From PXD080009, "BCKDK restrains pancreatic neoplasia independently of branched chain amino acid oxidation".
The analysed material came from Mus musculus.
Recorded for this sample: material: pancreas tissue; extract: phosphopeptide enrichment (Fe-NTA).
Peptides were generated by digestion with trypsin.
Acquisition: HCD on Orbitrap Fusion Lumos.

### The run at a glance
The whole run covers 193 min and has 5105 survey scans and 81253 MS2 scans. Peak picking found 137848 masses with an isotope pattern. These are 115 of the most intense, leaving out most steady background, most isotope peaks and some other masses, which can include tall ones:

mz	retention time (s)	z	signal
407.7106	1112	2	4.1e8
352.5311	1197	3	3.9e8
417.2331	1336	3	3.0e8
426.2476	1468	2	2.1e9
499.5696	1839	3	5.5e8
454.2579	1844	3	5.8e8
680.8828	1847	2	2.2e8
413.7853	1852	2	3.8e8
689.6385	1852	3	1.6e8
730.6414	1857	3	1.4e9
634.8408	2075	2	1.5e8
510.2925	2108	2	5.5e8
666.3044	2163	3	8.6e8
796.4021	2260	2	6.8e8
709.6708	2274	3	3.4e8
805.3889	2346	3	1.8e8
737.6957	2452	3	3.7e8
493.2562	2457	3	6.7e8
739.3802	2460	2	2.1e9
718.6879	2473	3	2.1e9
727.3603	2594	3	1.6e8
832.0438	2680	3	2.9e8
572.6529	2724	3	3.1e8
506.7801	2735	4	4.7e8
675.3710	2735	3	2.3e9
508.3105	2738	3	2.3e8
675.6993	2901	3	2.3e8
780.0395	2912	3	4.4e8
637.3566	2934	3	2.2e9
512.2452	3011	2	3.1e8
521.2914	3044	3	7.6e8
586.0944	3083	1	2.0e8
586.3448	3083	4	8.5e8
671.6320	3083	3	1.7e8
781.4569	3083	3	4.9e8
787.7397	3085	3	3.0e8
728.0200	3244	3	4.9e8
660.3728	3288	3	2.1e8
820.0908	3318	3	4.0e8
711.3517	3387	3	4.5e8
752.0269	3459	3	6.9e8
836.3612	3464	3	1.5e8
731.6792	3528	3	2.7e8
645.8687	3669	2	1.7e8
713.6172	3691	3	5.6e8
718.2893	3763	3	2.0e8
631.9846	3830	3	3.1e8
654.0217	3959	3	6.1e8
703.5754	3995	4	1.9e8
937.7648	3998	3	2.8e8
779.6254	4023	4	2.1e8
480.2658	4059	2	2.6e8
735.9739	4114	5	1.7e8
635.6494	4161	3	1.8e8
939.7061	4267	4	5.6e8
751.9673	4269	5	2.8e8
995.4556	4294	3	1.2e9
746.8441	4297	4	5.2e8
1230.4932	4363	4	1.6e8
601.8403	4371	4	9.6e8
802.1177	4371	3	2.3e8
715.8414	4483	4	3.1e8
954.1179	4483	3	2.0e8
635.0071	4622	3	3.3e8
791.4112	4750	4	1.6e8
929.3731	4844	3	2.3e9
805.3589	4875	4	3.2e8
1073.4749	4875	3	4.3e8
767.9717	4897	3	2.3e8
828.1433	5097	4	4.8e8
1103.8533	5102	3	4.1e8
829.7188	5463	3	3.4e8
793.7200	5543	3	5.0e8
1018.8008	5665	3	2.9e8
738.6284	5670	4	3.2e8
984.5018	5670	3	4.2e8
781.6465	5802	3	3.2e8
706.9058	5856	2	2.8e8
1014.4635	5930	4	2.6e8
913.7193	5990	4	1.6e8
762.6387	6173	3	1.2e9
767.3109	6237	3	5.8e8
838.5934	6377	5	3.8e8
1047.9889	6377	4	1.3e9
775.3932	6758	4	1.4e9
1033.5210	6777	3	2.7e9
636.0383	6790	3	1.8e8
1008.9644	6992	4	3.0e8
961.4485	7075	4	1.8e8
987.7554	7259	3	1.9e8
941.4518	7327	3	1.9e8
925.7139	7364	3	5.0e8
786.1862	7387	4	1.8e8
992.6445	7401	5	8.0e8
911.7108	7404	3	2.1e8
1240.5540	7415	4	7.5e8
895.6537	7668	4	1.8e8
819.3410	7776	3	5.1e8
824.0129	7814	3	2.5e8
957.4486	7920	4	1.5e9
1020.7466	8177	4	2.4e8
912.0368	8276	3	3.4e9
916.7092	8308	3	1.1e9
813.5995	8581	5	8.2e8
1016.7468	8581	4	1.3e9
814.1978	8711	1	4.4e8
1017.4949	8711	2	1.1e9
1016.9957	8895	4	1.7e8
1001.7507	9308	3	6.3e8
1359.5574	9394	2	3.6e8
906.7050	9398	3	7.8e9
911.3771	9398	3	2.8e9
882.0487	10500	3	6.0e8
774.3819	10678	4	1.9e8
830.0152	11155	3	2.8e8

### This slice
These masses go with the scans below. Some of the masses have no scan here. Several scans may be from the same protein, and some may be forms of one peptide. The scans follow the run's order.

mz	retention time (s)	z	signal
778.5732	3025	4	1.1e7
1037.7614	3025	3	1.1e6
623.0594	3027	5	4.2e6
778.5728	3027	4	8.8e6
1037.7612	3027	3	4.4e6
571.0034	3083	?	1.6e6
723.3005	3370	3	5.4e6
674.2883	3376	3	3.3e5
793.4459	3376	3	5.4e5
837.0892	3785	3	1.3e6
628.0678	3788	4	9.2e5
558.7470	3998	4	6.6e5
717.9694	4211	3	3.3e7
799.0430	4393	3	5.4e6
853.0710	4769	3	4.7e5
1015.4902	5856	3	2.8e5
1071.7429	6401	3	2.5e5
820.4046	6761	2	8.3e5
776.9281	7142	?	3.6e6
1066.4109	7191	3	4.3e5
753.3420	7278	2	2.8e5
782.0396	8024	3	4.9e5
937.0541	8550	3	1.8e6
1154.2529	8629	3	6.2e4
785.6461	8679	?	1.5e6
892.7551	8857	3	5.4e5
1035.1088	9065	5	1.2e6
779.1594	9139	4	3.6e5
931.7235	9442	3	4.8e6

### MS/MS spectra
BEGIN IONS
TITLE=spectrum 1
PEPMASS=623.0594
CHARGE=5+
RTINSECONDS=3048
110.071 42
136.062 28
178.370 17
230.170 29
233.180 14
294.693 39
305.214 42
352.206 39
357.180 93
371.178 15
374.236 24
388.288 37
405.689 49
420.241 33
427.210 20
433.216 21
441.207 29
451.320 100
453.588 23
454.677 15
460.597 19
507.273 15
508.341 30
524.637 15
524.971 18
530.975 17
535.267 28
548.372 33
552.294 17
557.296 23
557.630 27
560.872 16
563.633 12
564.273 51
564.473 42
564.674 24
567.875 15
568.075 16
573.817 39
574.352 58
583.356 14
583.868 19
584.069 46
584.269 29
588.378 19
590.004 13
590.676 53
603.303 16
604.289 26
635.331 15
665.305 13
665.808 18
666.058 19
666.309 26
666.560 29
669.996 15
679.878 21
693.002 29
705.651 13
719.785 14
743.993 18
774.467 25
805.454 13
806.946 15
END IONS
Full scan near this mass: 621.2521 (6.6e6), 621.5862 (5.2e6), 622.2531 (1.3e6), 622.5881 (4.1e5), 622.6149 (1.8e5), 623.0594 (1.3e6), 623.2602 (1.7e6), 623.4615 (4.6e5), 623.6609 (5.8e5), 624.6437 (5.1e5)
Peak annotations:
  451.32 y1 +K[+304.2071]
  588.38 y2 +H
  294.69 y2++
  352.21 y3++ +D
  460.60 y6+++ +EK[+304.2071]D
  420.24 b1 +[+304.2071]-D
  535.27 b2 +D
  604.29 b3-H3PO4
  371.18 b4-H3PO4++
  454.68 b5-H3PO4++
  507.27 a2
  110.07 Imm-H
  305.21 intact tag
Possible sequences:
* [+304.2071]-DDS[+79.9663]HS[+79.9663]AEDS[+79.9663]EDEK[+304.2071]DDHK[+304.2071]	firm, 98%
Protein: Nuclear ubiquitous casein and cyclin-dependent kinase substrate 1 (Nucks1, Q80XU3)

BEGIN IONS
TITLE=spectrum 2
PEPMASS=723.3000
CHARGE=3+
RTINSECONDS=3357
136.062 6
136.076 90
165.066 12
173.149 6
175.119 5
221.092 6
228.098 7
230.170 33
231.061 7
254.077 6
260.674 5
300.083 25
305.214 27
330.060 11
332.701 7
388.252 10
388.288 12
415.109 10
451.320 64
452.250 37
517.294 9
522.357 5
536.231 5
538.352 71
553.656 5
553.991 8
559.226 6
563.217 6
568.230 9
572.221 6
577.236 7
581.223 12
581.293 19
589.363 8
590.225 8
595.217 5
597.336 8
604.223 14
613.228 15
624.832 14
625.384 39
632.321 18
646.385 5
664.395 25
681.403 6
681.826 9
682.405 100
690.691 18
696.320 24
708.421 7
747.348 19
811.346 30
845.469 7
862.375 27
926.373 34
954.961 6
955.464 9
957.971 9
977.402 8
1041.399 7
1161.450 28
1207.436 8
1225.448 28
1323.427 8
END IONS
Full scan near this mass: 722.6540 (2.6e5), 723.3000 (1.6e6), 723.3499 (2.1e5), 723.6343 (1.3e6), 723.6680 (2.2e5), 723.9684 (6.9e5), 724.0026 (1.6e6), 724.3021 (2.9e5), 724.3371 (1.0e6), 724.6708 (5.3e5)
Peak annotations:
  451.32 y1 +K[+304.2071]
  538.35 y2 +S
  625.38 y3 +S
  682.41 y4 +G
  845.47 y5 +Y
  452.25 b1 +[+304.2071]-M[+15.9949]
  581.29 b2 +E
  696.32 b3 +D
  811.35 b4 +D
  926.37 b5 +D
  1041.40 b6 +D
  1323.43 b8 +S[+79.9663]D
  260.67 y2-H2O++
  664.40 y4-H2O
  332.70 y4-H2O++
  517.29 b2-CH4SO
  632.32 b3-CH4SO
  747.35 b4-CH4SO
  862.38 b5-CH4SO
  977.40 b6-CH4SO
  1225.45 b8-H3PO4
  221.09 internal YG
  231.06 internal DD
  136.08 Imm-Y
  305.21 intact tag
Possible sequences:
* [+304.2071]-M[+15.9949]EDDDDS[+79.9663]DYGSSK[+304.2071]	firm, 99%
Protein: Nuclear ubiquitous casein and cyclin-dependent kinase substrate 1 (Nucks1, Q80XU3)

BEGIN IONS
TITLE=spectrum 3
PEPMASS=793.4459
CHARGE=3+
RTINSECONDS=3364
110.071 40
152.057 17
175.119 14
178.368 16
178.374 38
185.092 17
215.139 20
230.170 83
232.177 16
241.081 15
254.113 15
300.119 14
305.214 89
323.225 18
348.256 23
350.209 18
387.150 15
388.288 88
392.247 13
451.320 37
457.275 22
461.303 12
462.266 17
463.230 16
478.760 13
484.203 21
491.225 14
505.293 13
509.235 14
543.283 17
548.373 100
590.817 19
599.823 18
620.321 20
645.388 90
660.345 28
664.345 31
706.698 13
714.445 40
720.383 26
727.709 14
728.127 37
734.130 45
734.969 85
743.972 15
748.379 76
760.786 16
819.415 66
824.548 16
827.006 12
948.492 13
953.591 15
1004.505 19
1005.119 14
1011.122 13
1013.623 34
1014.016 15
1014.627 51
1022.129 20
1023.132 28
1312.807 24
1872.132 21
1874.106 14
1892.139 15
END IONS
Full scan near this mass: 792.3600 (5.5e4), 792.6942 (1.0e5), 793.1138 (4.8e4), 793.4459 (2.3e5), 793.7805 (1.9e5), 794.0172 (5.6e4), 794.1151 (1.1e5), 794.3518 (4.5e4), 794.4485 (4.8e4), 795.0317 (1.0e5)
Peak annotations:
  451.32 y1 +K[+304.2071]
  548.37 y2 +P
  392.25 b1 +[+304.2071]-S
  824.55 b2 +K[+304.2071]
  953.59 b3 +E
  714.45 y4-H3PO4
  734.97 b5-H3PO4++
  760.79 prec-H3PO4+++
  305.21 intact tag
Possible sequences:
* [+304.2071]-SK[+304.2071]EK[+304.2071]T[+79.9663]PS[+79.9663]PK[+304.2071]	firm, 99%
Protein: Nuclear ubiquitous casein and cyclin-dependent kinase substrate 1 (Nucks1, Q80XU3)

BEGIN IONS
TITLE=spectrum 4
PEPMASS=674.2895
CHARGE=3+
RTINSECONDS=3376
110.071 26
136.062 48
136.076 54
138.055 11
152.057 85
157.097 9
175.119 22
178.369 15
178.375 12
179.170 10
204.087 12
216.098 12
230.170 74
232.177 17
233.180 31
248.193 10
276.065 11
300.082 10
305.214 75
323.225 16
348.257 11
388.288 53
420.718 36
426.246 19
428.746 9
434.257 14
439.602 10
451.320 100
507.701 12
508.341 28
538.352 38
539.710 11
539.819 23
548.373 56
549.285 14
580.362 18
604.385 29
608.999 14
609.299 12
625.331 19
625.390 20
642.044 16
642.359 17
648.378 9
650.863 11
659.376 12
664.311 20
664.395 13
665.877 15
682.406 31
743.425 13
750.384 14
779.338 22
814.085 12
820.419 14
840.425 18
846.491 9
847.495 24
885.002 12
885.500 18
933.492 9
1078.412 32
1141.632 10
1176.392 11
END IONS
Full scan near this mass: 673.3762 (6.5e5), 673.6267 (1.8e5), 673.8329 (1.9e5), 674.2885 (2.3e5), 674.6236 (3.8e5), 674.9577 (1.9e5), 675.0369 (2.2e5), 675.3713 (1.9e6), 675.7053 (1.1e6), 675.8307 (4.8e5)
Against scan 2, the neutral mass is about 147.03 Da lighter. Shared peaks include scan 2's y1, y2, y3 and y4. Shifted by that mass: that scan's b2 to 434.26 (b1 here), b3 to 549.29 (b2 here), b4 to 664.31 (b3 here), b5 to 779.34 (b4 here), b8 to 1176.39 (b7 here).
Peak annotations:
  451.32 y1 +K[+304.2071]
  538.35 y2 +S
  625.39 y3 +S
  682.41 y4 +G
  434.26 b1 +[+304.2071]-E
  549.29 b2 +D
  664.31 b3 +D
  779.34 b4 +D
  1176.39 b7 +DS[+79.9663]D
  664.40 y4-H2O
  1078.41 b7-H3PO4
  136.08 Imm-Y
  305.21 intact tag
Possible sequences:
* [+304.2071]-EDDDDS[+79.9663]DYGSSK[+304.2071]	firm, 99%
Protein: Nuclear ubiquitous casein and cyclin-dependent kinase substrate 1 (Nucks1, Q80XU3)

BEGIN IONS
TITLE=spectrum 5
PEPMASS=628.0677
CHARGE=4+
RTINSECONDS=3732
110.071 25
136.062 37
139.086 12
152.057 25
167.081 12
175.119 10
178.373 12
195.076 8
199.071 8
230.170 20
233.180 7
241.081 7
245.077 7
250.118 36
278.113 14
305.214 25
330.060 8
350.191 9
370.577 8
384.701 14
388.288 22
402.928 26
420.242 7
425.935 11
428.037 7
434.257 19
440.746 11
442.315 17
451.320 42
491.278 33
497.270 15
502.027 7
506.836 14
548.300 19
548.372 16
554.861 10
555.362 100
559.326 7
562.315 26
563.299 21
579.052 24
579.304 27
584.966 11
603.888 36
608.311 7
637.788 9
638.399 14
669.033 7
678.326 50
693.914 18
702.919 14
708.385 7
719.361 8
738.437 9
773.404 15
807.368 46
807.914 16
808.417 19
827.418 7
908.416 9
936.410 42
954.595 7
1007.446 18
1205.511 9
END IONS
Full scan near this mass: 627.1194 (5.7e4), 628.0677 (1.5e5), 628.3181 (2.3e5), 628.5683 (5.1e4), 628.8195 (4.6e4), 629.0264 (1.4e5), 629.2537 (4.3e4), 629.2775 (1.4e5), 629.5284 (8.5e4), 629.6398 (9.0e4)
Peak annotations:
  451.32 y1 +K[+304.2071]
  442.32 y2++ +K[+304.2071]
  506.84 y3++ +E
  555.36 y4++ +P
  370.58 y4+++
  603.89 y5++ +P
  402.93 y5+++
  434.26 b1 +[+304.2071]-E
  563.30 b2 +E
  678.33 b3 +D
  807.37 b4 +E
  936.41 b5 +E
  1007.45 b6 +A
  638.40 y6-H3PO4++
  702.92 y7-H3PO4++
  738.44 y8-H3PO4++
  1205.51 b8-H3PO4
  908.42 a5
  245.08 internal ED
  305.21 intact tag
Possible sequences:
* [+304.2071]-EEDEEAES[+79.9663]PPEK[+304.2071]K[+304.2071]	firm, 99%
Protein: Nuclear ubiquitous casein and cyclin-dependent kinase substrate 1 (Nucks1, Q80XU3)

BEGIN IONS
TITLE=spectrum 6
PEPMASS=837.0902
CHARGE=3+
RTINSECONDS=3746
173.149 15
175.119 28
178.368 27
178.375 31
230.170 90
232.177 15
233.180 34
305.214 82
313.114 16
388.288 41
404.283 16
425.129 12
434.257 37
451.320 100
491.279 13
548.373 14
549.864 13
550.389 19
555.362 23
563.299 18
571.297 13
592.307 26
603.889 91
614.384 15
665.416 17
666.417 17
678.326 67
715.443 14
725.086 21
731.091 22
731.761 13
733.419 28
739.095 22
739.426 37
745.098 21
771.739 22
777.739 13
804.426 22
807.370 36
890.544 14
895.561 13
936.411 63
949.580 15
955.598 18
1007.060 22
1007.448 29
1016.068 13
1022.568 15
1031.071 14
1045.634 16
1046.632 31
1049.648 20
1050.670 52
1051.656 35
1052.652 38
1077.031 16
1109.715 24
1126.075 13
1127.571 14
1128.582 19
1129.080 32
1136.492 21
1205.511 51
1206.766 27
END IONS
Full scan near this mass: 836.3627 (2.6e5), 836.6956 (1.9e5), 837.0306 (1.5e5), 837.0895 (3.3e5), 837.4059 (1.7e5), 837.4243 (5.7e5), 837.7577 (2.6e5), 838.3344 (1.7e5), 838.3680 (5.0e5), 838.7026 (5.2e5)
Same neutral mass as scan 5, at another charge and at about the same time. Shared peaks include scan 5's b2, b3, b4, b5, b6, y1, y4++ and y5++.
Peak annotations:
  451.32 y1 +K[+304.2071]
  1109.72 y4 +PEK[+304.2071]
  555.36 y4++
  1206.77 y5 +P
  603.89 y5++
  434.26 b1 +[+304.2071]-E
  563.30 b2 +E
  678.33 b3 +D
  807.37 b4 +E
  936.41 b5 +E
  1007.45 b6 +A
  1136.49 b7 +E
  1205.51 b8-H3PO4
  804.43 prec-H3PO4+++
  305.21 intact tag
Possible sequences:
* [+304.2071]-EEDEEAES[+79.9663]PPEK[+304.2071]K[+304.2071]	firm, 99%
Protein: Nuclear ubiquitous casein and cyclin-dependent kinase substrate 1 (Nucks1, Q80XU3)

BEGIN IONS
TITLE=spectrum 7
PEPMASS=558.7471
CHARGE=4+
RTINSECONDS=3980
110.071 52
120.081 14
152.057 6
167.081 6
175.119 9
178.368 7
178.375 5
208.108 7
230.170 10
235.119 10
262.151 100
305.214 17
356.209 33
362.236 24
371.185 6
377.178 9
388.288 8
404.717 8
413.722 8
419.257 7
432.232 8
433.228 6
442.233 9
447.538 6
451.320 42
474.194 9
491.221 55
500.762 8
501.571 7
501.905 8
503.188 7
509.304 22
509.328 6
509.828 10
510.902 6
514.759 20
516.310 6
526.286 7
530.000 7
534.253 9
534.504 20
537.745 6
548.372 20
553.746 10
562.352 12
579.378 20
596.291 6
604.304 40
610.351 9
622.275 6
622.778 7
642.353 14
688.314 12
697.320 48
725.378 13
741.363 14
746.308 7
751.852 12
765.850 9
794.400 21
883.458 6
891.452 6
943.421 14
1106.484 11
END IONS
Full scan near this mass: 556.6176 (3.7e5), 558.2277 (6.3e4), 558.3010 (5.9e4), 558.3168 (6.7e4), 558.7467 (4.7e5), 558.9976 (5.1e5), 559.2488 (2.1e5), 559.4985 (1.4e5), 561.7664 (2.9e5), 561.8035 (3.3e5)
Peak annotations:
  175.12 y1 +R
  262.15 y2 +S
  377.18 y3 +D
  491.22 y4 +N
  604.30 y5 +L
  741.36 y6 +H
  371.19 y6++
  943.42 y8 +SD
  1106.48 y9 +Y
  553.75 y9++
  622.28 y10++ +H
  447.54 y11+++ +P
  362.24 b1 +[+304.2071]-G
  509.30 b2 +F
  610.35 b3 +T
  725.38 b4 +D
  746.31 b10++
  474.19 y4-NH3
  794.40 b5-H3PO4
  891.45 b6-H3PO4
  514.76 b7-H3PO4++
  596.29 b8-H3PO4++
  697.32 b10-H3PO4++
  765.85 b11-H3PO4++
  534.25 prec-H3PO4++++
  235.12 internal PH
  503.19 internal HYSD
  110.07 Imm-H
  120.08 Imm-F
  305.21 intact tag
  534.50 prec-H3PO4++++ 13C
  622.78 y10++ 13C
Possible sequences:
* [+304.2071]-GFTDS[+79.9663]PHYSDHLNDSR	firm, 99%
Protein: Transcription factor 12 (Tcf12, Q61286)

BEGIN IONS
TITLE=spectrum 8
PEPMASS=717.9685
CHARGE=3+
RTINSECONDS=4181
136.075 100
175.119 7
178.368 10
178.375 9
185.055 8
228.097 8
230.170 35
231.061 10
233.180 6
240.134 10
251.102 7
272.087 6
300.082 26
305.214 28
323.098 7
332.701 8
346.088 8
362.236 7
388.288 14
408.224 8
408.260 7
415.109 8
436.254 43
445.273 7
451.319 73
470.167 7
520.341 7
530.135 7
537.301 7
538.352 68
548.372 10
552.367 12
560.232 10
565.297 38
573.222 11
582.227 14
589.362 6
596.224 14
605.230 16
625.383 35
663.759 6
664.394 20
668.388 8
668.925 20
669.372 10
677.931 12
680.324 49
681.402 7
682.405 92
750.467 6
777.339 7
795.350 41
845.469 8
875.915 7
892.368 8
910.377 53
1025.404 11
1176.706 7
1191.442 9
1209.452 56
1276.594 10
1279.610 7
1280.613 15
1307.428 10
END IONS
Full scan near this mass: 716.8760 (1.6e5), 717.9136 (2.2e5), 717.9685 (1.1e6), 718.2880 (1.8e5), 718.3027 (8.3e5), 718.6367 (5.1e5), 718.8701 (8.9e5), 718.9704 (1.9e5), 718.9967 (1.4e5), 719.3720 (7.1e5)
Against scan 2, the neutral mass is about 15.99 Da lighter. Recurring here: scan 2's y1, y2, y3, y4 and y5. Moved by the same mass: that scan's b1 to 436.25, b2 to 565.30, b3 to 680.32, b4 to 795.35, b5 to 910.38.
Peak annotations:
  451.32 y1 +K[+304.2071]
  538.35 y2 +S
  625.38 y3 +S
  682.41 y4 +G
  845.47 y5 +Y
  436.25 b1 +[+304.2071]-M
  565.30 b2 +E
  680.32 b3 +D
  795.35 b4 +D
  910.38 b5 +D
  1025.40 b6 +D
  1307.43 b8 +S[+79.9663]D
  520.34 y2-H2O
  664.39 y4-H2O
  332.70 y4-H2O++
  777.34 b4-H2O
  892.37 b5-H2O
  1209.45 b8-H3PO4
  408.26 a1
  537.30 a2
  231.06 internal DD
  346.09 internal DDD
  136.08 Imm-Y
  305.21 intact tag
Possible sequences:
* [+304.2071]-MEDDDDS[+79.9663]DYGSSK[+304.2071]	firm, 99%
Protein: Nuclear ubiquitous casein and cyclin-dependent kinase substrate 1 (Nucks1, Q80XU3)

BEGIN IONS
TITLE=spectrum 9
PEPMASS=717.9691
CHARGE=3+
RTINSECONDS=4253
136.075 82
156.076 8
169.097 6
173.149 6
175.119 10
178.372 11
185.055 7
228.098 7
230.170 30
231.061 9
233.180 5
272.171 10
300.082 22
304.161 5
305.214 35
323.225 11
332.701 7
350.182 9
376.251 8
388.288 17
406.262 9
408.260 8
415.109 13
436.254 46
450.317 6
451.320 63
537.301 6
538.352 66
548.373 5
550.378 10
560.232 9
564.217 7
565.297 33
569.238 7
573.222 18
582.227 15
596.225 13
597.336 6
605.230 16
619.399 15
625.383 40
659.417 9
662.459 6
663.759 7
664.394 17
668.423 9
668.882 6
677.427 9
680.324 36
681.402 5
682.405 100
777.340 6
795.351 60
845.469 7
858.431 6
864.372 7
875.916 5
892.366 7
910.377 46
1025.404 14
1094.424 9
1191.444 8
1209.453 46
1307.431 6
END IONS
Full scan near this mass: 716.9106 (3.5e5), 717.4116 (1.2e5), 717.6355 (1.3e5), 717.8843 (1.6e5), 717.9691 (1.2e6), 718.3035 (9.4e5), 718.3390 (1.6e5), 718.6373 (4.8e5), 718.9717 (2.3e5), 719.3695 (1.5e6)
The same precursor as scan 8. Recurring here: scan 8's b5, b6, b8, y1, y2, y3, y4 and y5.
Peak annotations:
  451.32 y1 +K[+304.2071]
  538.35 y2 +S
  625.38 y3 +S
  682.41 y4 +G
  845.47 y5 +Y
  436.25 b1 +[+304.2071]-M
  565.30 b2 +E
  680.32 b3 +D
  795.35 b4 +D
  910.38 b5 +D
  1025.40 b6 +D
  1307.43 b8 +S[+79.9663]D
  664.39 y4-H2O
  332.70 y4-H2O++
  777.34 b4-H2O
  892.37 b5-H2O
  1094.42 b7-H3PO4
  1209.45 b8-H3PO4
  408.26 a1
  537.30 a2
  231.06 internal DD
  136.08 Imm-Y
  305.21 intact tag
Possible sequences:
* [+304.2071]-MEDDDDS[+79.9663]DYGSSK[+304.2071]	firm, 99%
Protein: Nuclear ubiquitous casein and cyclin-dependent kinase substrate 1 (Nucks1, Q80XU3)

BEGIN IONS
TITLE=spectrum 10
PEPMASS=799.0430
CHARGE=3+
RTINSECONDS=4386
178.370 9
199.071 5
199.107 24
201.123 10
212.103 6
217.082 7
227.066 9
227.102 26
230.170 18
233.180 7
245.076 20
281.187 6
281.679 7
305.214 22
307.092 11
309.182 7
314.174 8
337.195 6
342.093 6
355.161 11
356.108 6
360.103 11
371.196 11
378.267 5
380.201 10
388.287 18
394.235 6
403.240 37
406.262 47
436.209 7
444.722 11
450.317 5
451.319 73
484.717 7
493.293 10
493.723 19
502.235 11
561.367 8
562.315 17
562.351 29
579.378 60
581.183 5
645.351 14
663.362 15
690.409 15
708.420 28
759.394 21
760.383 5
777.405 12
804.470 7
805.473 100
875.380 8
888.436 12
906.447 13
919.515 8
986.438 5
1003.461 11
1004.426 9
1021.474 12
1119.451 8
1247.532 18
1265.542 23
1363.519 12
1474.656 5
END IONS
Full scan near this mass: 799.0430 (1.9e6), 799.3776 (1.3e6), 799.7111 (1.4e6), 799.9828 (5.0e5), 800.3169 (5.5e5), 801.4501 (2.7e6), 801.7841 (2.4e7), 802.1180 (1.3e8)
Peak annotations:
  451.32 y1 +K[+304.2071]
  579.38 y2 +Q
  708.42 y3 +E
  805.47 y4 +P
  403.24 y4++
  919.52 y5 +N
  406.26 b1 +[+304.2071]-T
  493.29 b2 +S
  875.38 b5 +S[+79.9663]TN
  1004.43 b6 +E
  1119.45 b7 +D
  1363.52 b9 +ED
  561.37 y2-H2O
  562.35 y2-NH3
  281.68 y2-NH3++
  690.41 y3-H2O
  394.24 y4-H2O++
  562.32 b3-H3PO4
  663.36 b4-H3PO4
  777.41 b5-H3PO4
  906.45 b6-H3PO4
  1021.47 b7-H3PO4
  1265.54 b9-H3PO4
  378.27 a1
  199.11 internal PE-CO
  212.10 internal NP
  217.08 internal ED-CO
  227.07 internal ED-H2O
  227.10 internal PE
  245.08 internal ED
  342.09 internal DED-H2O
  355.16 internal PEQ
  360.10 internal DED
  305.21 intact tag
Possible sequences:
* [+304.2071]-TSS[+79.9663]TNEDEDLNPEQK[+304.2071]	good, 85%
* [+304.2071]-TSST[+79.9663]NEDEDLNPEQK[+304.2071]	speculative, 10%
These differ only in where the modification sits.
Protein: Transcription factor 12 (Tcf12, Q61286)

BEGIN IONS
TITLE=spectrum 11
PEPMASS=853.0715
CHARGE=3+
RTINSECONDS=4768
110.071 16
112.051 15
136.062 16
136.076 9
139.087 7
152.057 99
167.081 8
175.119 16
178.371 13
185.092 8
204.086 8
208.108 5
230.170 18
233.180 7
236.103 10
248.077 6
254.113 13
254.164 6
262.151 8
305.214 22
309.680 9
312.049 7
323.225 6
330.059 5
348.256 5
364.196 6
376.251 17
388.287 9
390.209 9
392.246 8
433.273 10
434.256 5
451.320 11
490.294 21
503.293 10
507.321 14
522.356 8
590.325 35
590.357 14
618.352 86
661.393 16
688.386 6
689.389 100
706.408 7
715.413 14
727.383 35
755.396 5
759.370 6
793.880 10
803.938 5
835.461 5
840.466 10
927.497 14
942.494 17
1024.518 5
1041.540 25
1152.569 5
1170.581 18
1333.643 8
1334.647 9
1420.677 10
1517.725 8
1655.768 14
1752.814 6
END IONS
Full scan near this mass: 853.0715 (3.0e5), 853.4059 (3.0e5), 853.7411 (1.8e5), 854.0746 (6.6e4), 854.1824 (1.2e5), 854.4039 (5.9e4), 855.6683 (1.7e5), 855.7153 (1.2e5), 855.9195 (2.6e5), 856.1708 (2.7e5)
Peak annotations:
  175.12 y1 +R
  262.15 y2 +S
  390.21 y3 +Q
  503.29 y4 +L
  590.33 y5 +S
  727.38 y6 +H
  364.20 y6++
  840.47 y7 +L
  927.50 y8 +S
  1041.54 y9 +N
  1170.58 y10 +E
  1333.64 y11 +Y
  1420.68 y12 +S
  1517.73 y13 +P
  759.37 y13++
  376.25 b1 +[+304.2071]-A
  433.27 b2 +G
  490.29 b3 +G
  618.35 b4 +Q
  689.39 b5 +A
  1024.52 y9-NH3
  1152.57 y10-H2O
  793.88 y14-H3PO4++
  942.49 b8-H3PO4
  348.26 a1
  590.36 a4
  661.39 a5
  167.08 internal PS-H2O
  185.09 internal PS
  110.07 Imm-H
  136.08 Imm-Y
  305.21 intact tag
  1334.65 y11 13C
Possible sequences:
* [+304.2071]-AGGQAPSS[+79.9663]PSYENSLHSLQSR	good, 95%
Protein: a variant or close relative of Transcription factor 12 (Tcf12, Q61286)

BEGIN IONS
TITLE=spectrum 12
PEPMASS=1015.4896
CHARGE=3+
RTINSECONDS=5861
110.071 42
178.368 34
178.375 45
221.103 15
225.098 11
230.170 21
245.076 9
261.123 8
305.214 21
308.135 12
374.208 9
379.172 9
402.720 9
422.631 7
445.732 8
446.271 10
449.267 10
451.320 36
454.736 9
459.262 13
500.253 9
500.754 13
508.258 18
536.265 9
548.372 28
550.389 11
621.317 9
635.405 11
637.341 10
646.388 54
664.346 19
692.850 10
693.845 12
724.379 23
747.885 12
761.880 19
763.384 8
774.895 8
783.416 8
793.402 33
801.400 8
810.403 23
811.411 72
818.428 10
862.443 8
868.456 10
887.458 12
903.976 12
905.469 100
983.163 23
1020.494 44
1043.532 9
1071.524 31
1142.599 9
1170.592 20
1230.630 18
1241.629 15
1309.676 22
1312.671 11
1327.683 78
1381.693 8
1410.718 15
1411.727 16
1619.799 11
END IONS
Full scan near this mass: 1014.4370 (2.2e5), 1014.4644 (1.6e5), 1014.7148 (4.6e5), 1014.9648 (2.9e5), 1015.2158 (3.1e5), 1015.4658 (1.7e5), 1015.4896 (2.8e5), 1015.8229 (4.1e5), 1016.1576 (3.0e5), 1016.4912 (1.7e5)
Peak annotations:
  446.27 y4
  646.39 y6 +SI
  905.47 y9 +GSD
  1020.49 y10 +N[+0.9840]
  1230.63 y12 +PI
  1327.68 y13 +P
  664.35 y13++
  449.27 b2 +[+304.2071]-GS
  637.34 b4 +TS
  724.38 b5 +S
  811.41 b6 +S
  1071.52 b8 +PY
  1170.59 b9 +V
  1241.63 b10 +A
  1312.67 b11 +A
  887.46 y9-H2O
  1309.68 y13-H2O
  1410.72 y14-H2O
  793.40 b6-H2O
  1381.69 b12-H3PO4
  1619.80 b14-H3PO4
  810.40 b14-H3PO4++
  783.42 a6
  1043.53 a8
  1142.60 a9
  261.12 internal PY
  110.07 Imm-H
  305.21 intact tag
  1411.73 y14-H2O 13C
Possible sequences:
* [+304.2071]-GSTSSSPYVAAS[+79.9663]HTPPIN[+0.9840]GSDSILGTR	good, 90%
Protein: Transcription factor 12 (Tcf12, Q61286)

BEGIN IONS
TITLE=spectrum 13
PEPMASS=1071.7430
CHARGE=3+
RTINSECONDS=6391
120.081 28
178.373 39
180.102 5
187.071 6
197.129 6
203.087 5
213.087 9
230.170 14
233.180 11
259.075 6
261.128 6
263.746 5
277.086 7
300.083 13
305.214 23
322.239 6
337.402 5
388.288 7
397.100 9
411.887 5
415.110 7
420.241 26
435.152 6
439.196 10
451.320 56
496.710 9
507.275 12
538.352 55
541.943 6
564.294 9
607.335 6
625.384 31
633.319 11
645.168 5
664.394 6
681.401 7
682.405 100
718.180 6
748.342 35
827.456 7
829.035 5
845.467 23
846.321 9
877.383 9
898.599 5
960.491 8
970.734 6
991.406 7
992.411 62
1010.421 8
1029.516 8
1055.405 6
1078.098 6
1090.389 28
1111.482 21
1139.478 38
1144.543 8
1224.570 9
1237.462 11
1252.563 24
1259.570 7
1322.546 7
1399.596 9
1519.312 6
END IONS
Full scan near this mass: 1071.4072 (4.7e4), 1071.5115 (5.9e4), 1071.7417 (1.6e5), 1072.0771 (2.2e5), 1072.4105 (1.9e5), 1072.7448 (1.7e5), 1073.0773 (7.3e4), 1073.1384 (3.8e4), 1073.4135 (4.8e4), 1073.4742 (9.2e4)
Relative to scan 2, this peptide measures about 1045.33 Da heavier. Recurring here: scan 2's y1, y2, y3, y4 and y5.
Peak annotations:
  451.32 y1 +K[+304.2071]
  538.35 y2 +S
  625.38 y3 +S
  682.41 y4 +G
  845.47 y5 +Y
  960.49 y6 +D
  420.24 b1 +[+304.2071]-D
  507.28 b2 +S
  564.29 b3 +G
  846.32 b5 +S[+79.9663]D
  1090.39 b7 +ED
  1237.46 b8 +F
  664.39 y4-H2O
  827.46 y5-H2O
  1029.52 y7-H3PO4
  1144.54 y8-H3PO4
  1259.57 y9-H3PO4
  633.32 b4-H3PO4
  748.34 b5-H3PO4
  877.38 b6-H3PO4
  992.41 b7-H3PO4
  1139.48 b8-H3PO4
  1252.56 b9-H3PO4
  1399.60 b10-H3PO4
  259.08 internal M[+15.9949]E-H2O
  261.13 internal LM[+15.9949]
  277.09 internal M[+15.9949]E
  120.08 Imm-F
  305.21 intact tag
Possible sequences:
* [+304.2071]-DSGS[+79.9663]DEDFLM[+15.9949]EDDDDS[+79.9663]DYGSSK[+304.2071]	firm, 99%
Protein: Nuclear ubiquitous casein and cyclin-dependent kinase substrate 1 (Nucks1, Q80XU3)

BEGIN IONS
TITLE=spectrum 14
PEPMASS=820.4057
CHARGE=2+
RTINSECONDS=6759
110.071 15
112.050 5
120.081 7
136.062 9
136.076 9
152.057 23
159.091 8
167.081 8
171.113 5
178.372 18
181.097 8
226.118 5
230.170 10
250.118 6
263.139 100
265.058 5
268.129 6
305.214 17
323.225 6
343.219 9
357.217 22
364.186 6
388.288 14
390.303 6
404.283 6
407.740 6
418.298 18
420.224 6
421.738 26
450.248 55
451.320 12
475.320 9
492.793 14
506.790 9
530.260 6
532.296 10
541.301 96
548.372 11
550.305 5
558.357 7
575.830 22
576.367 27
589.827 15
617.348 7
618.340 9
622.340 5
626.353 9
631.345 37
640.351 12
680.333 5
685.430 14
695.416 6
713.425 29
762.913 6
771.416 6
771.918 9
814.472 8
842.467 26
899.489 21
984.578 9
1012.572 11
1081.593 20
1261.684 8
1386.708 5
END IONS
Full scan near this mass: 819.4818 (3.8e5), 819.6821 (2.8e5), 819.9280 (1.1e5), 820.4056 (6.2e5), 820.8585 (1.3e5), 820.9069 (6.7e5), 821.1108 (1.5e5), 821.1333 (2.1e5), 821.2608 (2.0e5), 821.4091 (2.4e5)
Peak annotations:
  263.14 y2 +PF
  364.19 y3 +T
  418.30 b1 +[+304.2071]-L
  475.32 b2 +G
  576.37 b3 +T
  713.43 b4 +H
  842.47 b5 +E
  899.49 b6 +G
  450.25 b6++
  1012.57 b7 +L
  506.79 b7++
  530.26 y5-H3PO4
  558.36 b3-H2O
  695.42 b4-H2O
  1081.59 b8-H3PO4
  541.30 b8-H3PO4++
  589.83 b9-H3PO4++
  640.35 b10-H3PO4++
  680.33 b10-H2O++
  390.30 a1
  548.37 a3
  685.43 a4
  814.47 a5
  984.58 a7
  771.42 prec-H3PO4++
  171.11 internal GL
  265.06 internal S[+79.9663]P
  110.07 Imm-H
  120.08 Imm-F
  305.21 intact tag
  771.92 prec-H3PO4++ 13C
Possible sequences:
* [+304.2071]-LGTHEGLS[+79.9663]PTPF	firm, 99%
Protein: Transcription factor 12 (Tcf12, Q61286)

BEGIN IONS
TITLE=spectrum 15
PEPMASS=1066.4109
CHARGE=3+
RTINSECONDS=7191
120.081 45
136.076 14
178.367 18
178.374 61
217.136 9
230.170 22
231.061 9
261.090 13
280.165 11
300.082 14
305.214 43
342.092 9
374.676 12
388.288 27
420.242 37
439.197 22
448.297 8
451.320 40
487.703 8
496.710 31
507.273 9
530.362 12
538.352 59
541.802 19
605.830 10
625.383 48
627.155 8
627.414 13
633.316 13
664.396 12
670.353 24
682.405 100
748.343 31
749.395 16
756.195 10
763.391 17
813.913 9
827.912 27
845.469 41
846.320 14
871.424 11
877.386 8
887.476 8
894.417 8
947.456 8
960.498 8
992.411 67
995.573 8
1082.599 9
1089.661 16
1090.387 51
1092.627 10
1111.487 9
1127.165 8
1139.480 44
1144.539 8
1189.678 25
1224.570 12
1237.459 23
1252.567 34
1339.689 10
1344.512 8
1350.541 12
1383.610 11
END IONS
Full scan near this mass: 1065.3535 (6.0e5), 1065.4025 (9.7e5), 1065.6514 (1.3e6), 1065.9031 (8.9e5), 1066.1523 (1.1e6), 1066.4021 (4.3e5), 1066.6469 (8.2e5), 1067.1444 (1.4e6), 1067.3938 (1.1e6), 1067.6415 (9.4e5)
Compared with scan 13, the neutral mass is about 16.00 Da lighter. The peaks in common include that scan's b7, b8, y1, y2, y3, y4, y5 and y6.
Peak annotations:
  451.32 y1 +K[+304.2071]
  538.35 y2 +S
  625.38 y3 +S
  682.41 y4 +G
  845.47 y5 +Y
  960.50 y6 +D
  420.24 b1 +[+304.2071]-D
  507.27 b2 +S
  846.32 b5 +GS[+79.9663]D
  1090.39 b7 +ED
  1237.46 b8 +F
  1350.54 b9 +L
  664.40 y4-H2O
  1144.54 y8-H3PO4
  633.32 b4-H3PO4
  748.34 b5-H3PO4
  877.39 b6-H3PO4
  992.41 b7-H3PO4
  1139.48 b8-H3PO4
  1252.57 b9-H3PO4
  1383.61 b10-H3PO4
  231.06 internal DD
  261.09 internal ME
  120.08 Imm-F
  136.08 Imm-Y
  305.21 intact tag
Possible sequences:
* [+304.2071]-DSGS[+79.9663]DEDFLMEDDDDS[+79.9663]DYGSSK[+304.2071]	good, 95%
Protein: Nuclear ubiquitous casein and cyclin-dependent kinase substrate 1 (Nucks1, Q80XU3)

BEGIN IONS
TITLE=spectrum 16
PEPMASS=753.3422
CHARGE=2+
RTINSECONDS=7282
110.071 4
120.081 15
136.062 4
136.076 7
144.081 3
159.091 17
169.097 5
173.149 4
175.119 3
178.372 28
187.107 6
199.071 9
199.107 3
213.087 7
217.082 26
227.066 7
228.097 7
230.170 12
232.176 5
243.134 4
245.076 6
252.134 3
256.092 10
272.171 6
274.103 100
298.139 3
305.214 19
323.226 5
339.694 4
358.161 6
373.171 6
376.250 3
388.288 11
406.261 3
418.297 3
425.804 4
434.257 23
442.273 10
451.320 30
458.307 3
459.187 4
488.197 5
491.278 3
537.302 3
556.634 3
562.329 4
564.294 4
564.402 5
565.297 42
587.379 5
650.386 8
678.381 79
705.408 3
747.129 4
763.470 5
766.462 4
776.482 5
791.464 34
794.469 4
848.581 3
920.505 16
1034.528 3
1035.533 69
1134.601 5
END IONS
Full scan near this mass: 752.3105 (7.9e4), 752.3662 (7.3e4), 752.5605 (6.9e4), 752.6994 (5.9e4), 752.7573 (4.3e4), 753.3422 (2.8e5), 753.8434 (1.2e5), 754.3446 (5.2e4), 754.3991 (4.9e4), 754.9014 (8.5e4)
Peak annotations:
  434.26 b1 +[+304.2071]-E
  565.30 b2 +M
  678.38 b3 +L
  791.46 b4 +L
  920.51 b5 +E
  1035.53 b6 +D
  1134.60 b7 +V
  217.08 y2-H3PO4
  274.10 y3-H3PO4
  373.17 y4-H3PO4
  488.20 y5-H3PO4
  406.26 a1
  537.30 a2
  650.39 a3
  763.47 a4
  227.07 internal ED-H2O
  243.13 internal LE
  245.08 internal ED
  358.16 internal LED
  305.21 intact tag
Possible sequences:
* [+304.2071]-EMLLEDVGS[+79.9663]E	firm, 99%
Protein: Nuclear ubiquitous casein and cyclin-dependent kinase substrate 1 (Nucks1, Q80XU3)

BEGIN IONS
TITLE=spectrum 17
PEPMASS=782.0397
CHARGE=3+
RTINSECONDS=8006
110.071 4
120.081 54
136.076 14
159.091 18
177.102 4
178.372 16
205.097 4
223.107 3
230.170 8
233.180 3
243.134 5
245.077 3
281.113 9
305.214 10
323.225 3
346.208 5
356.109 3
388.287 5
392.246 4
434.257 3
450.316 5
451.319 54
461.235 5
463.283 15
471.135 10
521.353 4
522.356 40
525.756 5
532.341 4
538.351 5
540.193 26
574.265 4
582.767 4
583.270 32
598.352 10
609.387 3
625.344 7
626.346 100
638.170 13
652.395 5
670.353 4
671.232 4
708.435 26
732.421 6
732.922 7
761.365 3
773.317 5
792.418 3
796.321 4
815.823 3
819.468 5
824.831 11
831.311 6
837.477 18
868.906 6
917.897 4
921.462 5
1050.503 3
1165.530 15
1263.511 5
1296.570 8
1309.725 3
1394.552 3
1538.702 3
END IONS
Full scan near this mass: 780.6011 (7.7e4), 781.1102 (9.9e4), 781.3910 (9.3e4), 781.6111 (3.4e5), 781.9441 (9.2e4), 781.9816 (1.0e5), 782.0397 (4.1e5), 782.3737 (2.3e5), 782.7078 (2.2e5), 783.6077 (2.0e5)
Peak annotations:
  451.32 y1 +K[+304.2071]
  522.36 y2 +A
  708.44 y3 +W
  837.48 y4 +E
  392.25 b1 +[+304.2071]-S
  463.28 b2 +A
  626.35 b3 +Y
  1263.51 b8
  1394.55 b9 +M
  346.21 y3-NH3++
  819.47 y4-H2O
  792.42 b5-H3PO4
  921.46 b6-H3PO4
  1050.50 b7-H3PO4
  1165.53 b8-H3PO4
  1296.57 b9-H3PO4
  1538.70 b11-H3PO4
  598.35 a3
  243.13 internal IE
  245.08 internal ED
  638.17 internal PS[+79.9663]EED
  136.08 Imm-Y
  159.09 Imm-W
  305.21 intact tag
Possible sequences:
* [+304.2071]-SAYPS[+79.9663]EEDMIEWAK[+304.2071]	firm, 99%
Protein: Epidermal growth factor receptor substrate 15 (Eps15, P42567)

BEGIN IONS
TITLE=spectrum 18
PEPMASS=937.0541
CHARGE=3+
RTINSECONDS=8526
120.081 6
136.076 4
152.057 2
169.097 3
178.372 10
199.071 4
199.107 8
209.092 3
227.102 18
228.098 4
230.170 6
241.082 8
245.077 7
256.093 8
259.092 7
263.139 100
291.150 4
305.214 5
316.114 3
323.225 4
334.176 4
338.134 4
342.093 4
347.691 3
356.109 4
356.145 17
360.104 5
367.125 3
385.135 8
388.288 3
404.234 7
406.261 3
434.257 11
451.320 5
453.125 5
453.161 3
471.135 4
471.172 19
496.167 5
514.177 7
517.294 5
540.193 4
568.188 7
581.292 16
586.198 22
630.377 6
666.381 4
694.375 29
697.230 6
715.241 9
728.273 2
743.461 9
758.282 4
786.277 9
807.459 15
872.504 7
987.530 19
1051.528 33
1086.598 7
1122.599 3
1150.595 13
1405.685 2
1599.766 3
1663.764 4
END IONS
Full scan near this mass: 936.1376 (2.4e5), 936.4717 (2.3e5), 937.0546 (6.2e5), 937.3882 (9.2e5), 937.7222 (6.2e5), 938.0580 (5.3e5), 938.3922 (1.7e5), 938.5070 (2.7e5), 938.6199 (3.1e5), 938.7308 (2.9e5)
Peak annotations:
  263.14 y2 +PF
  334.18 y3 +A
  434.26 b1 +[+304.2071]-E
  581.29 b2 +M[+15.9949]
  694.38 b3 +L
  807.46 b4 +L
  1051.53 b6 +ED
  1150.60 b7 +V
  517.29 b2-CH4SO
  630.38 b3-CH4SO
  743.46 b4-CH4SO
  872.50 b5-CH4SO
  987.53 b6-CH4SO
  1086.60 b7-CH4SO
  1405.69 b10-H3PO4
  1663.76 b12-H3PO4
  406.26 a1
  666.38 a3
  1122.60 a7
  169.10 internal AP
  199.11 internal EP-CO
  209.09 internal EP-H2O
  227.10 internal EP
  241.08 internal EE-H2O
  245.08 internal ED
  259.09 internal EE
  316.11 internal DEA
  338.13 internal EEP-H2O
  342.09 internal EDD-H2O
  356.15 internal EEP
  360.10 internal EDD
  471.17 internal PEED
  586.20 internal PEEDD
  715.24 internal PEEDDE
  120.08 Imm-F
  305.21 intact tag
Possible sequences:
* [+304.2071]-EM[+15.9949]LLEDVGS[+79.9663]EEEPEEDDEAPF	firm, 99%
Protein: Nuclear ubiquitous casein and cyclin-dependent kinase substrate 1 (Nucks1, Q80XU3)

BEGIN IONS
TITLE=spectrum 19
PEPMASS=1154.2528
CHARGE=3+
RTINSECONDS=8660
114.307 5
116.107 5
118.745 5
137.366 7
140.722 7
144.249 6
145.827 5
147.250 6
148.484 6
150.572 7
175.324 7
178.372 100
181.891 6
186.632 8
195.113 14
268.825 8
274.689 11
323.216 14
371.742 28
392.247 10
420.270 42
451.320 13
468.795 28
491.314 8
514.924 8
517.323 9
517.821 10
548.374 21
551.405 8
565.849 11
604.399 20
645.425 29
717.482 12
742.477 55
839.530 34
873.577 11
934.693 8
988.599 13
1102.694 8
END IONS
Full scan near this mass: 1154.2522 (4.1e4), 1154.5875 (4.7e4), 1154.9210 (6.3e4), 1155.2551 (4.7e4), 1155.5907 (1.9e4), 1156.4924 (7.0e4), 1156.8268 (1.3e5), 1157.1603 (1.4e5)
Peak annotations:
  451.32 y1 +K[+304.2071]
  548.37 y2 +P
  274.69 y2++
  645.43 y3 +P
  323.22 y3++
  742.48 y4 +P
  371.74 y4++
  839.53 y5 +P
  420.27 y5++
  468.80 y6++ +P
  517.32 y7++ +P
  565.85 y8++ +P
  392.25 b1 +[+304.2071]-S
  491.31 b2 +V
  604.40 b3 +L
  717.48 b4 +L
  873.58 b6 +GV
  988.60 b7 +D
  195.11 internal PP
  517.82 y7++ 13C
Possible sequences:
* [+304.2071]-SVLLGVDLGSMDEEEEAAT[+79.9663]PPPPPPPK[+304.2071]	tentative, 55%
* [+304.2071]-SVLLGVDLGS[+79.9663]MDEEEEAATPPPPPPPK[+304.2071]	tentative, 45%
These differ only in where the modification sits.
Protein: Stress-induced-phosphoprotein 1 (Stip1, Q60864)

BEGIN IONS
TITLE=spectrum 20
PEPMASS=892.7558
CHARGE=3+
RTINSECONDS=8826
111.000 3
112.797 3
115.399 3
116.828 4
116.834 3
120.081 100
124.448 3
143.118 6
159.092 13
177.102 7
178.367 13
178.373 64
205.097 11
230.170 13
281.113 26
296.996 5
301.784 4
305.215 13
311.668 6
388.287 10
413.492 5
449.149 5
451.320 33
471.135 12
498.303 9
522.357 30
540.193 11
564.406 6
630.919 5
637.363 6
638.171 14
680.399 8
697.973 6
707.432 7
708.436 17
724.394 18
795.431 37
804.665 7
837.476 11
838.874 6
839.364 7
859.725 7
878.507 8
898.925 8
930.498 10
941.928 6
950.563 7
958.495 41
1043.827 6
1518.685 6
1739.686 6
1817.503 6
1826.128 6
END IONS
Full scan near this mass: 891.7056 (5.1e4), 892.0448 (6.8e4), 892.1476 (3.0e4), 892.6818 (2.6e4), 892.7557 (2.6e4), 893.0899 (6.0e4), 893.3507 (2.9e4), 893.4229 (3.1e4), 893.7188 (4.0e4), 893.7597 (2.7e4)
Against scan 17, this peptide measures about 332.15 Da heavier. Recurring here: scan 17's y1, y2, y3 and y4. Moved by the same mass: scan 17's b1 to 724.39 (b4 here), b2 to 795.43 (b5 here), b3 to 958.50 (b6 here).
Peak annotations:
  451.32 y1 +K[+304.2071]
  522.36 y2 +A
  708.44 y3 +W
  837.48 y4 +E
  950.56 y5 +I
  637.36 b3 +[+304.2071]-ANF
  724.39 b4 +S
  795.43 b5 +A
  958.50 b6 +Y
  930.50 a6
  638.17 internal PS[+79.9663]EED
  120.08 Imm-F
  159.09 Imm-W
  305.22 intact tag
Possible sequences:
* [+304.2071]-ANFSAYPS[+79.9663]EEDMIEWAK[+304.2071]	firm, 99%
Protein: Epidermal growth factor receptor substrate 15 (Eps15, P42567)

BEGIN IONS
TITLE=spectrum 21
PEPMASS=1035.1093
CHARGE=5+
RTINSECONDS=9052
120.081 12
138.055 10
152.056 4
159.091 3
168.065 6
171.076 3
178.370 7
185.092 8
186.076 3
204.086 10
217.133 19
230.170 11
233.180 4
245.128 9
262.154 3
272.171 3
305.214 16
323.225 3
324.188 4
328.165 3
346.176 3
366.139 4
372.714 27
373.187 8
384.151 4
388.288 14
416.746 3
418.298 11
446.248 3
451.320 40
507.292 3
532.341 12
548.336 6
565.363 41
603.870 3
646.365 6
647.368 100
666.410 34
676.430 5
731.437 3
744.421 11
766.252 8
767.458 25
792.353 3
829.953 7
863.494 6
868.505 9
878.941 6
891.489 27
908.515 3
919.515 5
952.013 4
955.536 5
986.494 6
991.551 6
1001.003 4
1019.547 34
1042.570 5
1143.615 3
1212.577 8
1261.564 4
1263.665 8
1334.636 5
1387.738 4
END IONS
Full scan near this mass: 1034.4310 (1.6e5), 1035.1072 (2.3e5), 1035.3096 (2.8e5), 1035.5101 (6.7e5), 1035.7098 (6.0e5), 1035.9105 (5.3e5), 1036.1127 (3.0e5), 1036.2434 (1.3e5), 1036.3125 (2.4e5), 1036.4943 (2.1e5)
Peak annotations:
  451.32 y1 +K[+304.2071]
  565.36 y2 +N
  666.41 y3 +T
  767.46 y4 +T
  868.51 y5 +T
  955.54 y6 +S
  1042.57 y7 +S
  1143.62 y8 +T
  1387.74 y10 +PF
  418.30 b1 +[+304.2071]-L
  532.34 b2 +N
  647.37 b3 +D
  744.42 b4 +P
  891.49 b5 +F
  1019.55 b6 +Q
  1263.67 b8 +PF
  548.34 y2-NH3
  863.49 a5
  991.55 a6
  217.13 internal PF-CO
  245.13 internal PF
  328.17 internal PFT-H2O
  346.18 internal PFT
  373.19 internal PFQ
  384.15 internal PGND
  766.25 internal PDMFC[+57.0215]D
  120.08 Imm-F
  305.21 intact tag
Possible sequences:
* [+304.2071]-LNDPFQPFPGNDS[+79.9663]PK[+304.2071]EK[+304.2071]DPDMFC[+57.0215]DPFTSSTTTNK[+304.2071]	good, 90%
Protein: Epidermal growth factor receptor substrate 15 (Eps15, P42567)

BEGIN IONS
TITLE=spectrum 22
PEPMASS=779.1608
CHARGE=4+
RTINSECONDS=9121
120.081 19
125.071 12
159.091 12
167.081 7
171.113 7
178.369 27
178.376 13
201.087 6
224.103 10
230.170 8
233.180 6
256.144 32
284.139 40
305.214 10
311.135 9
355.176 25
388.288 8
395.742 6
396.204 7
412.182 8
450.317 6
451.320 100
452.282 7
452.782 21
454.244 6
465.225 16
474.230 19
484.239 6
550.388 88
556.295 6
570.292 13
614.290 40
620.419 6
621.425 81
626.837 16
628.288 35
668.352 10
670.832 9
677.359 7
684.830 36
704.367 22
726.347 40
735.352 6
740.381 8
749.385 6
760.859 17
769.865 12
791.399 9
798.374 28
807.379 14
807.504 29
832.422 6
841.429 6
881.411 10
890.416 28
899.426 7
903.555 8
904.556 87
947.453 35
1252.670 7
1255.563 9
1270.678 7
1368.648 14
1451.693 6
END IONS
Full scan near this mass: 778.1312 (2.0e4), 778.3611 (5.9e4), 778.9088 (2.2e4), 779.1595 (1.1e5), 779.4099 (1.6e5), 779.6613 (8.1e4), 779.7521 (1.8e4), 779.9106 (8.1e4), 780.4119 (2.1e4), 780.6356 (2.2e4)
Peak annotations:
  451.32 y1 +K[+304.2071]
  550.39 y2 +V
  621.43 y3 +A
  807.50 y4 +W
  904.56 y5 +P
  452.78 y5++
  452.28 b1 +[+304.2071]-F
  704.37 b3 +HD
  791.40 b4 +S
  396.20 b4++
  1255.56 b8
  628.29 b8++
  1368.65 b9 +L
  684.83 b9++
  735.35 b10++ +T
  807.38 b12++ +SG
  899.43 b14++ +PS
  395.74 y4-NH3++
  947.45 b6-H3PO4
  474.23 b6-H3PO4++
  1270.68 b9-H3PO4
  1451.69 b10-H2O
  726.35 b10-H2O++
  769.87 b11-H2O++
  798.37 b12-H2O++
  890.42 b14-H2O++
  171.11 internal VA
  201.09 internal AE
  256.14 internal PW-CO
  284.14 internal PW
  355.18 internal PWA
  454.24 internal PWAV
  484.24 internal PSVAE
  120.08 Imm-F
  159.09 Imm-W
  305.21 intact tag
Possible sequences:
* [+304.2071]-FHDSSS[+79.9663]PLLTSGPSVAELPWAVK[+304.2071]	fair, 75%
* [+304.2071]-FHDSS[+79.9663]SPLLTSGPSVAELPWAVK[+304.2071]	speculative, 25%
These differ only in where the modification sits.
Protein: Epidermal growth factor receptor substrate 15 (Eps15, P42567)

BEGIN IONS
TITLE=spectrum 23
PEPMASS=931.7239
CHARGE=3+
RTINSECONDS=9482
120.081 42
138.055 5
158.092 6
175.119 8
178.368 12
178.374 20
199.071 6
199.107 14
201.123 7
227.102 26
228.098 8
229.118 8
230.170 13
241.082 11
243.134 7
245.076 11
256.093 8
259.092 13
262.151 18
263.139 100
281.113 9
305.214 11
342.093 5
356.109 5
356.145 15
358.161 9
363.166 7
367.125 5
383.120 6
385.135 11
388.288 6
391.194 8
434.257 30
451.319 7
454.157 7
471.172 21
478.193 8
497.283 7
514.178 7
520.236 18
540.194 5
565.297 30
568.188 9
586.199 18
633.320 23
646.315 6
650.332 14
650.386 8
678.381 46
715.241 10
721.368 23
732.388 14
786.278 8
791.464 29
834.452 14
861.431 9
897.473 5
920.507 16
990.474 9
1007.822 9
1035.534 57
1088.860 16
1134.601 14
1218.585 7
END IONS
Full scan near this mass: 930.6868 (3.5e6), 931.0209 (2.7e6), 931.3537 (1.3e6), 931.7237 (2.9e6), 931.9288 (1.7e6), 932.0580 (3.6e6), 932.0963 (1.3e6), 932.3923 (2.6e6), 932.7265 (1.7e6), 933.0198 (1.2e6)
Compared with scan 18, the neutral mass is about 15.99 Da lighter. Shared peaks include scan 18's b1 and y2. Moved by the same mass: scan 18's b2 to 565.30, b3 to 678.38, b4 to 791.46, b6 to 1035.53, b7 to 1134.60.
Peak annotations:
  263.14 y2 +PF
  434.26 b1 +[+304.2071]-E
  565.30 b2 +M
  678.38 b3 +L
  791.46 b4 +L
  920.51 b5 +E
  1035.53 b6 +D
  1134.60 b7 +V
  650.39 a3
  356.15 internal EEP
  358.16 internal LED
  471.17 internal PEED
  586.20 internal PEEDD
  715.24 internal PEEDDE
  120.08 Imm-F
  305.21 intact tag
Possible sequences:
* [+304.2071]-EMLLEDVGS[+79.9663]EEEPEEDDEAPF	good, 90%
Protein: Nuclear ubiquitous casein and cyclin-dependent kinase substrate 1 (Nucks1, Q80XU3)

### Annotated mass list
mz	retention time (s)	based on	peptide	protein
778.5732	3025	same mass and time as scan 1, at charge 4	[+304.2071]-DDS[+79.9663]HS[+79.9663]AEDS[+79.9663]EDEK[+304.2071]DDHK[+304.2071]	Nucks1
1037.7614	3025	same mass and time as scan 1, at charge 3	[+304.2071]-DDS[+79.9663]HS[+79.9663]AEDS[+79.9663]EDEK[+304.2071]DDHK[+304.2071]	Nucks1
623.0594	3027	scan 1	[+304.2071]-DDS[+79.9663]HS[+79.9663]AEDS[+79.9663]EDEK[+304.2071]DDHK[+304.2071]	Nucks1
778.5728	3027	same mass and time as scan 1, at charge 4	[+304.2071]-DDS[+79.9663]HS[+79.9663]AEDS[+79.9663]EDEK[+304.2071]DDHK[+304.2071]	Nucks1
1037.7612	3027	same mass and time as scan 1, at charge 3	[+304.2071]-DDS[+79.9663]HS[+79.9663]AEDS[+79.9663]EDEK[+304.2071]DDHK[+304.2071]	Nucks1
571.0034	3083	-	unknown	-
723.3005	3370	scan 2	[+304.2071]-M[+15.9949]EDDDDS[+79.9663]DYGSSK[+304.2071]	Nucks1
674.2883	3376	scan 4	[+304.2071]-EDDDDS[+79.9663]DYGSSK[+304.2071]	Nucks1
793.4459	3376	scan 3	[+304.2071]-SK[+304.2071]EK[+304.2071]T[+79.9663]PS[+79.9663]PK[+304.2071]	Nucks1
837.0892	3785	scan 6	[+304.2071]-EEDEEAES[+79.9663]PPEK[+304.2071]K[+304.2071]	Nucks1
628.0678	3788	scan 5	[+304.2071]-EEDEEAES[+79.9663]PPEK[+304.2071]K[+304.2071]	Nucks1
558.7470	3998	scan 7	[+304.2071]-GFTDS[+79.9663]PHYSDHLNDSR	Tcf12
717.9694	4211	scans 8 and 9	[+304.2071]-MEDDDDS[+79.9663]DYGSSK[+304.2071]	Nucks1
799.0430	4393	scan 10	[+304.2071]-TSS[+79.9663]TNEDEDLNPEQK[+304.2071] (site uncertain)	Tcf12
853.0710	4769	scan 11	[+304.2071]-AGGQAPSS[+79.9663]PSYENSLHSLQSR	a variant or close relative of Tcf12
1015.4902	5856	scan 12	[+304.2071]-GSTSSSPYVAAS[+79.9663]HTPPIN[+0.9840]GSDSILGTR	Tcf12
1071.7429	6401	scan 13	[+304.2071]-DSGS[+79.9663]DEDFLM[+15.9949]EDDDDS[+79.9663]DYGSSK[+304.2071]	Nucks1
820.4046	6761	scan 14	[+304.2071]-LGTHEGLS[+79.9663]PTPF	Tcf12
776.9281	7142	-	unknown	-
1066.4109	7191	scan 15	[+304.2071]-DSGS[+79.9663]DEDFLMEDDDDS[+79.9663]DYGSSK[+304.2071]	Nucks1
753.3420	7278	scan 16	[+304.2071]-EMLLEDVGS[+79.9663]E	Nucks1
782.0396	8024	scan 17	[+304.2071]-SAYPS[+79.9663]EEDMIEWAK[+304.2071]	Eps15
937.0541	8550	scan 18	[+304.2071]-EM[+15.9949]LLEDVGS[+79.9663]EEEPEEDDEAPF	Nucks1
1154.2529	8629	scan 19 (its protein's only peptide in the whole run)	[+304.2071]-SVLLGVDLGSMDEEEEAAT[+79.9663]PPPPPPPK[+304.2071] (site uncertain)	Stip1 (rests on one peptide)
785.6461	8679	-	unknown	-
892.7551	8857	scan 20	[+304.2071]-ANFSAYPS[+79.9663]EEDMIEWAK[+304.2071]	Eps15
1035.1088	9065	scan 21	[+304.2071]-LNDPFQPFPGNDS[+79.9663]PK[+304.2071]EK[+304.2071]DPDMFC[+57.0215]DPFTSSTTTNK[+304.2071]	Eps15
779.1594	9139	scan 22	[+304.2071]-FHDSSS[+79.9663]PLLTSGPSVAELPWAVK[+304.2071] (site uncertain)	Eps15
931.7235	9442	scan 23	[+304.2071]-EMLLEDVGS[+79.9663]EEEPEEDDEAPF	Nucks1

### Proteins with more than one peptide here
- Scans 1, 2, 3, 4, 5, 6, 8, 9, 13, 15, 16, 18 and 23: 8 peptides of Nuclear ubiquitous casein and cyclin-dependent kinase substrate 1 (Nucks1, Q80XU3). These scans cover residues 71-87, 105-125, 129-150 and 198-219 of its 234 residues.
- Scans 7, 10, 11, 12 and 14: 5 peptides of Transcription factor 12 (Tcf12, Q61286) or of its close relatives.
- Scans 17, 20, 21 and 22: 4 peptides of Epidermal growth factor receptor substrate 15 (Eps15, P42567). These scans cover residues 103-125, 804-837 and 845-861 of its 897 residues.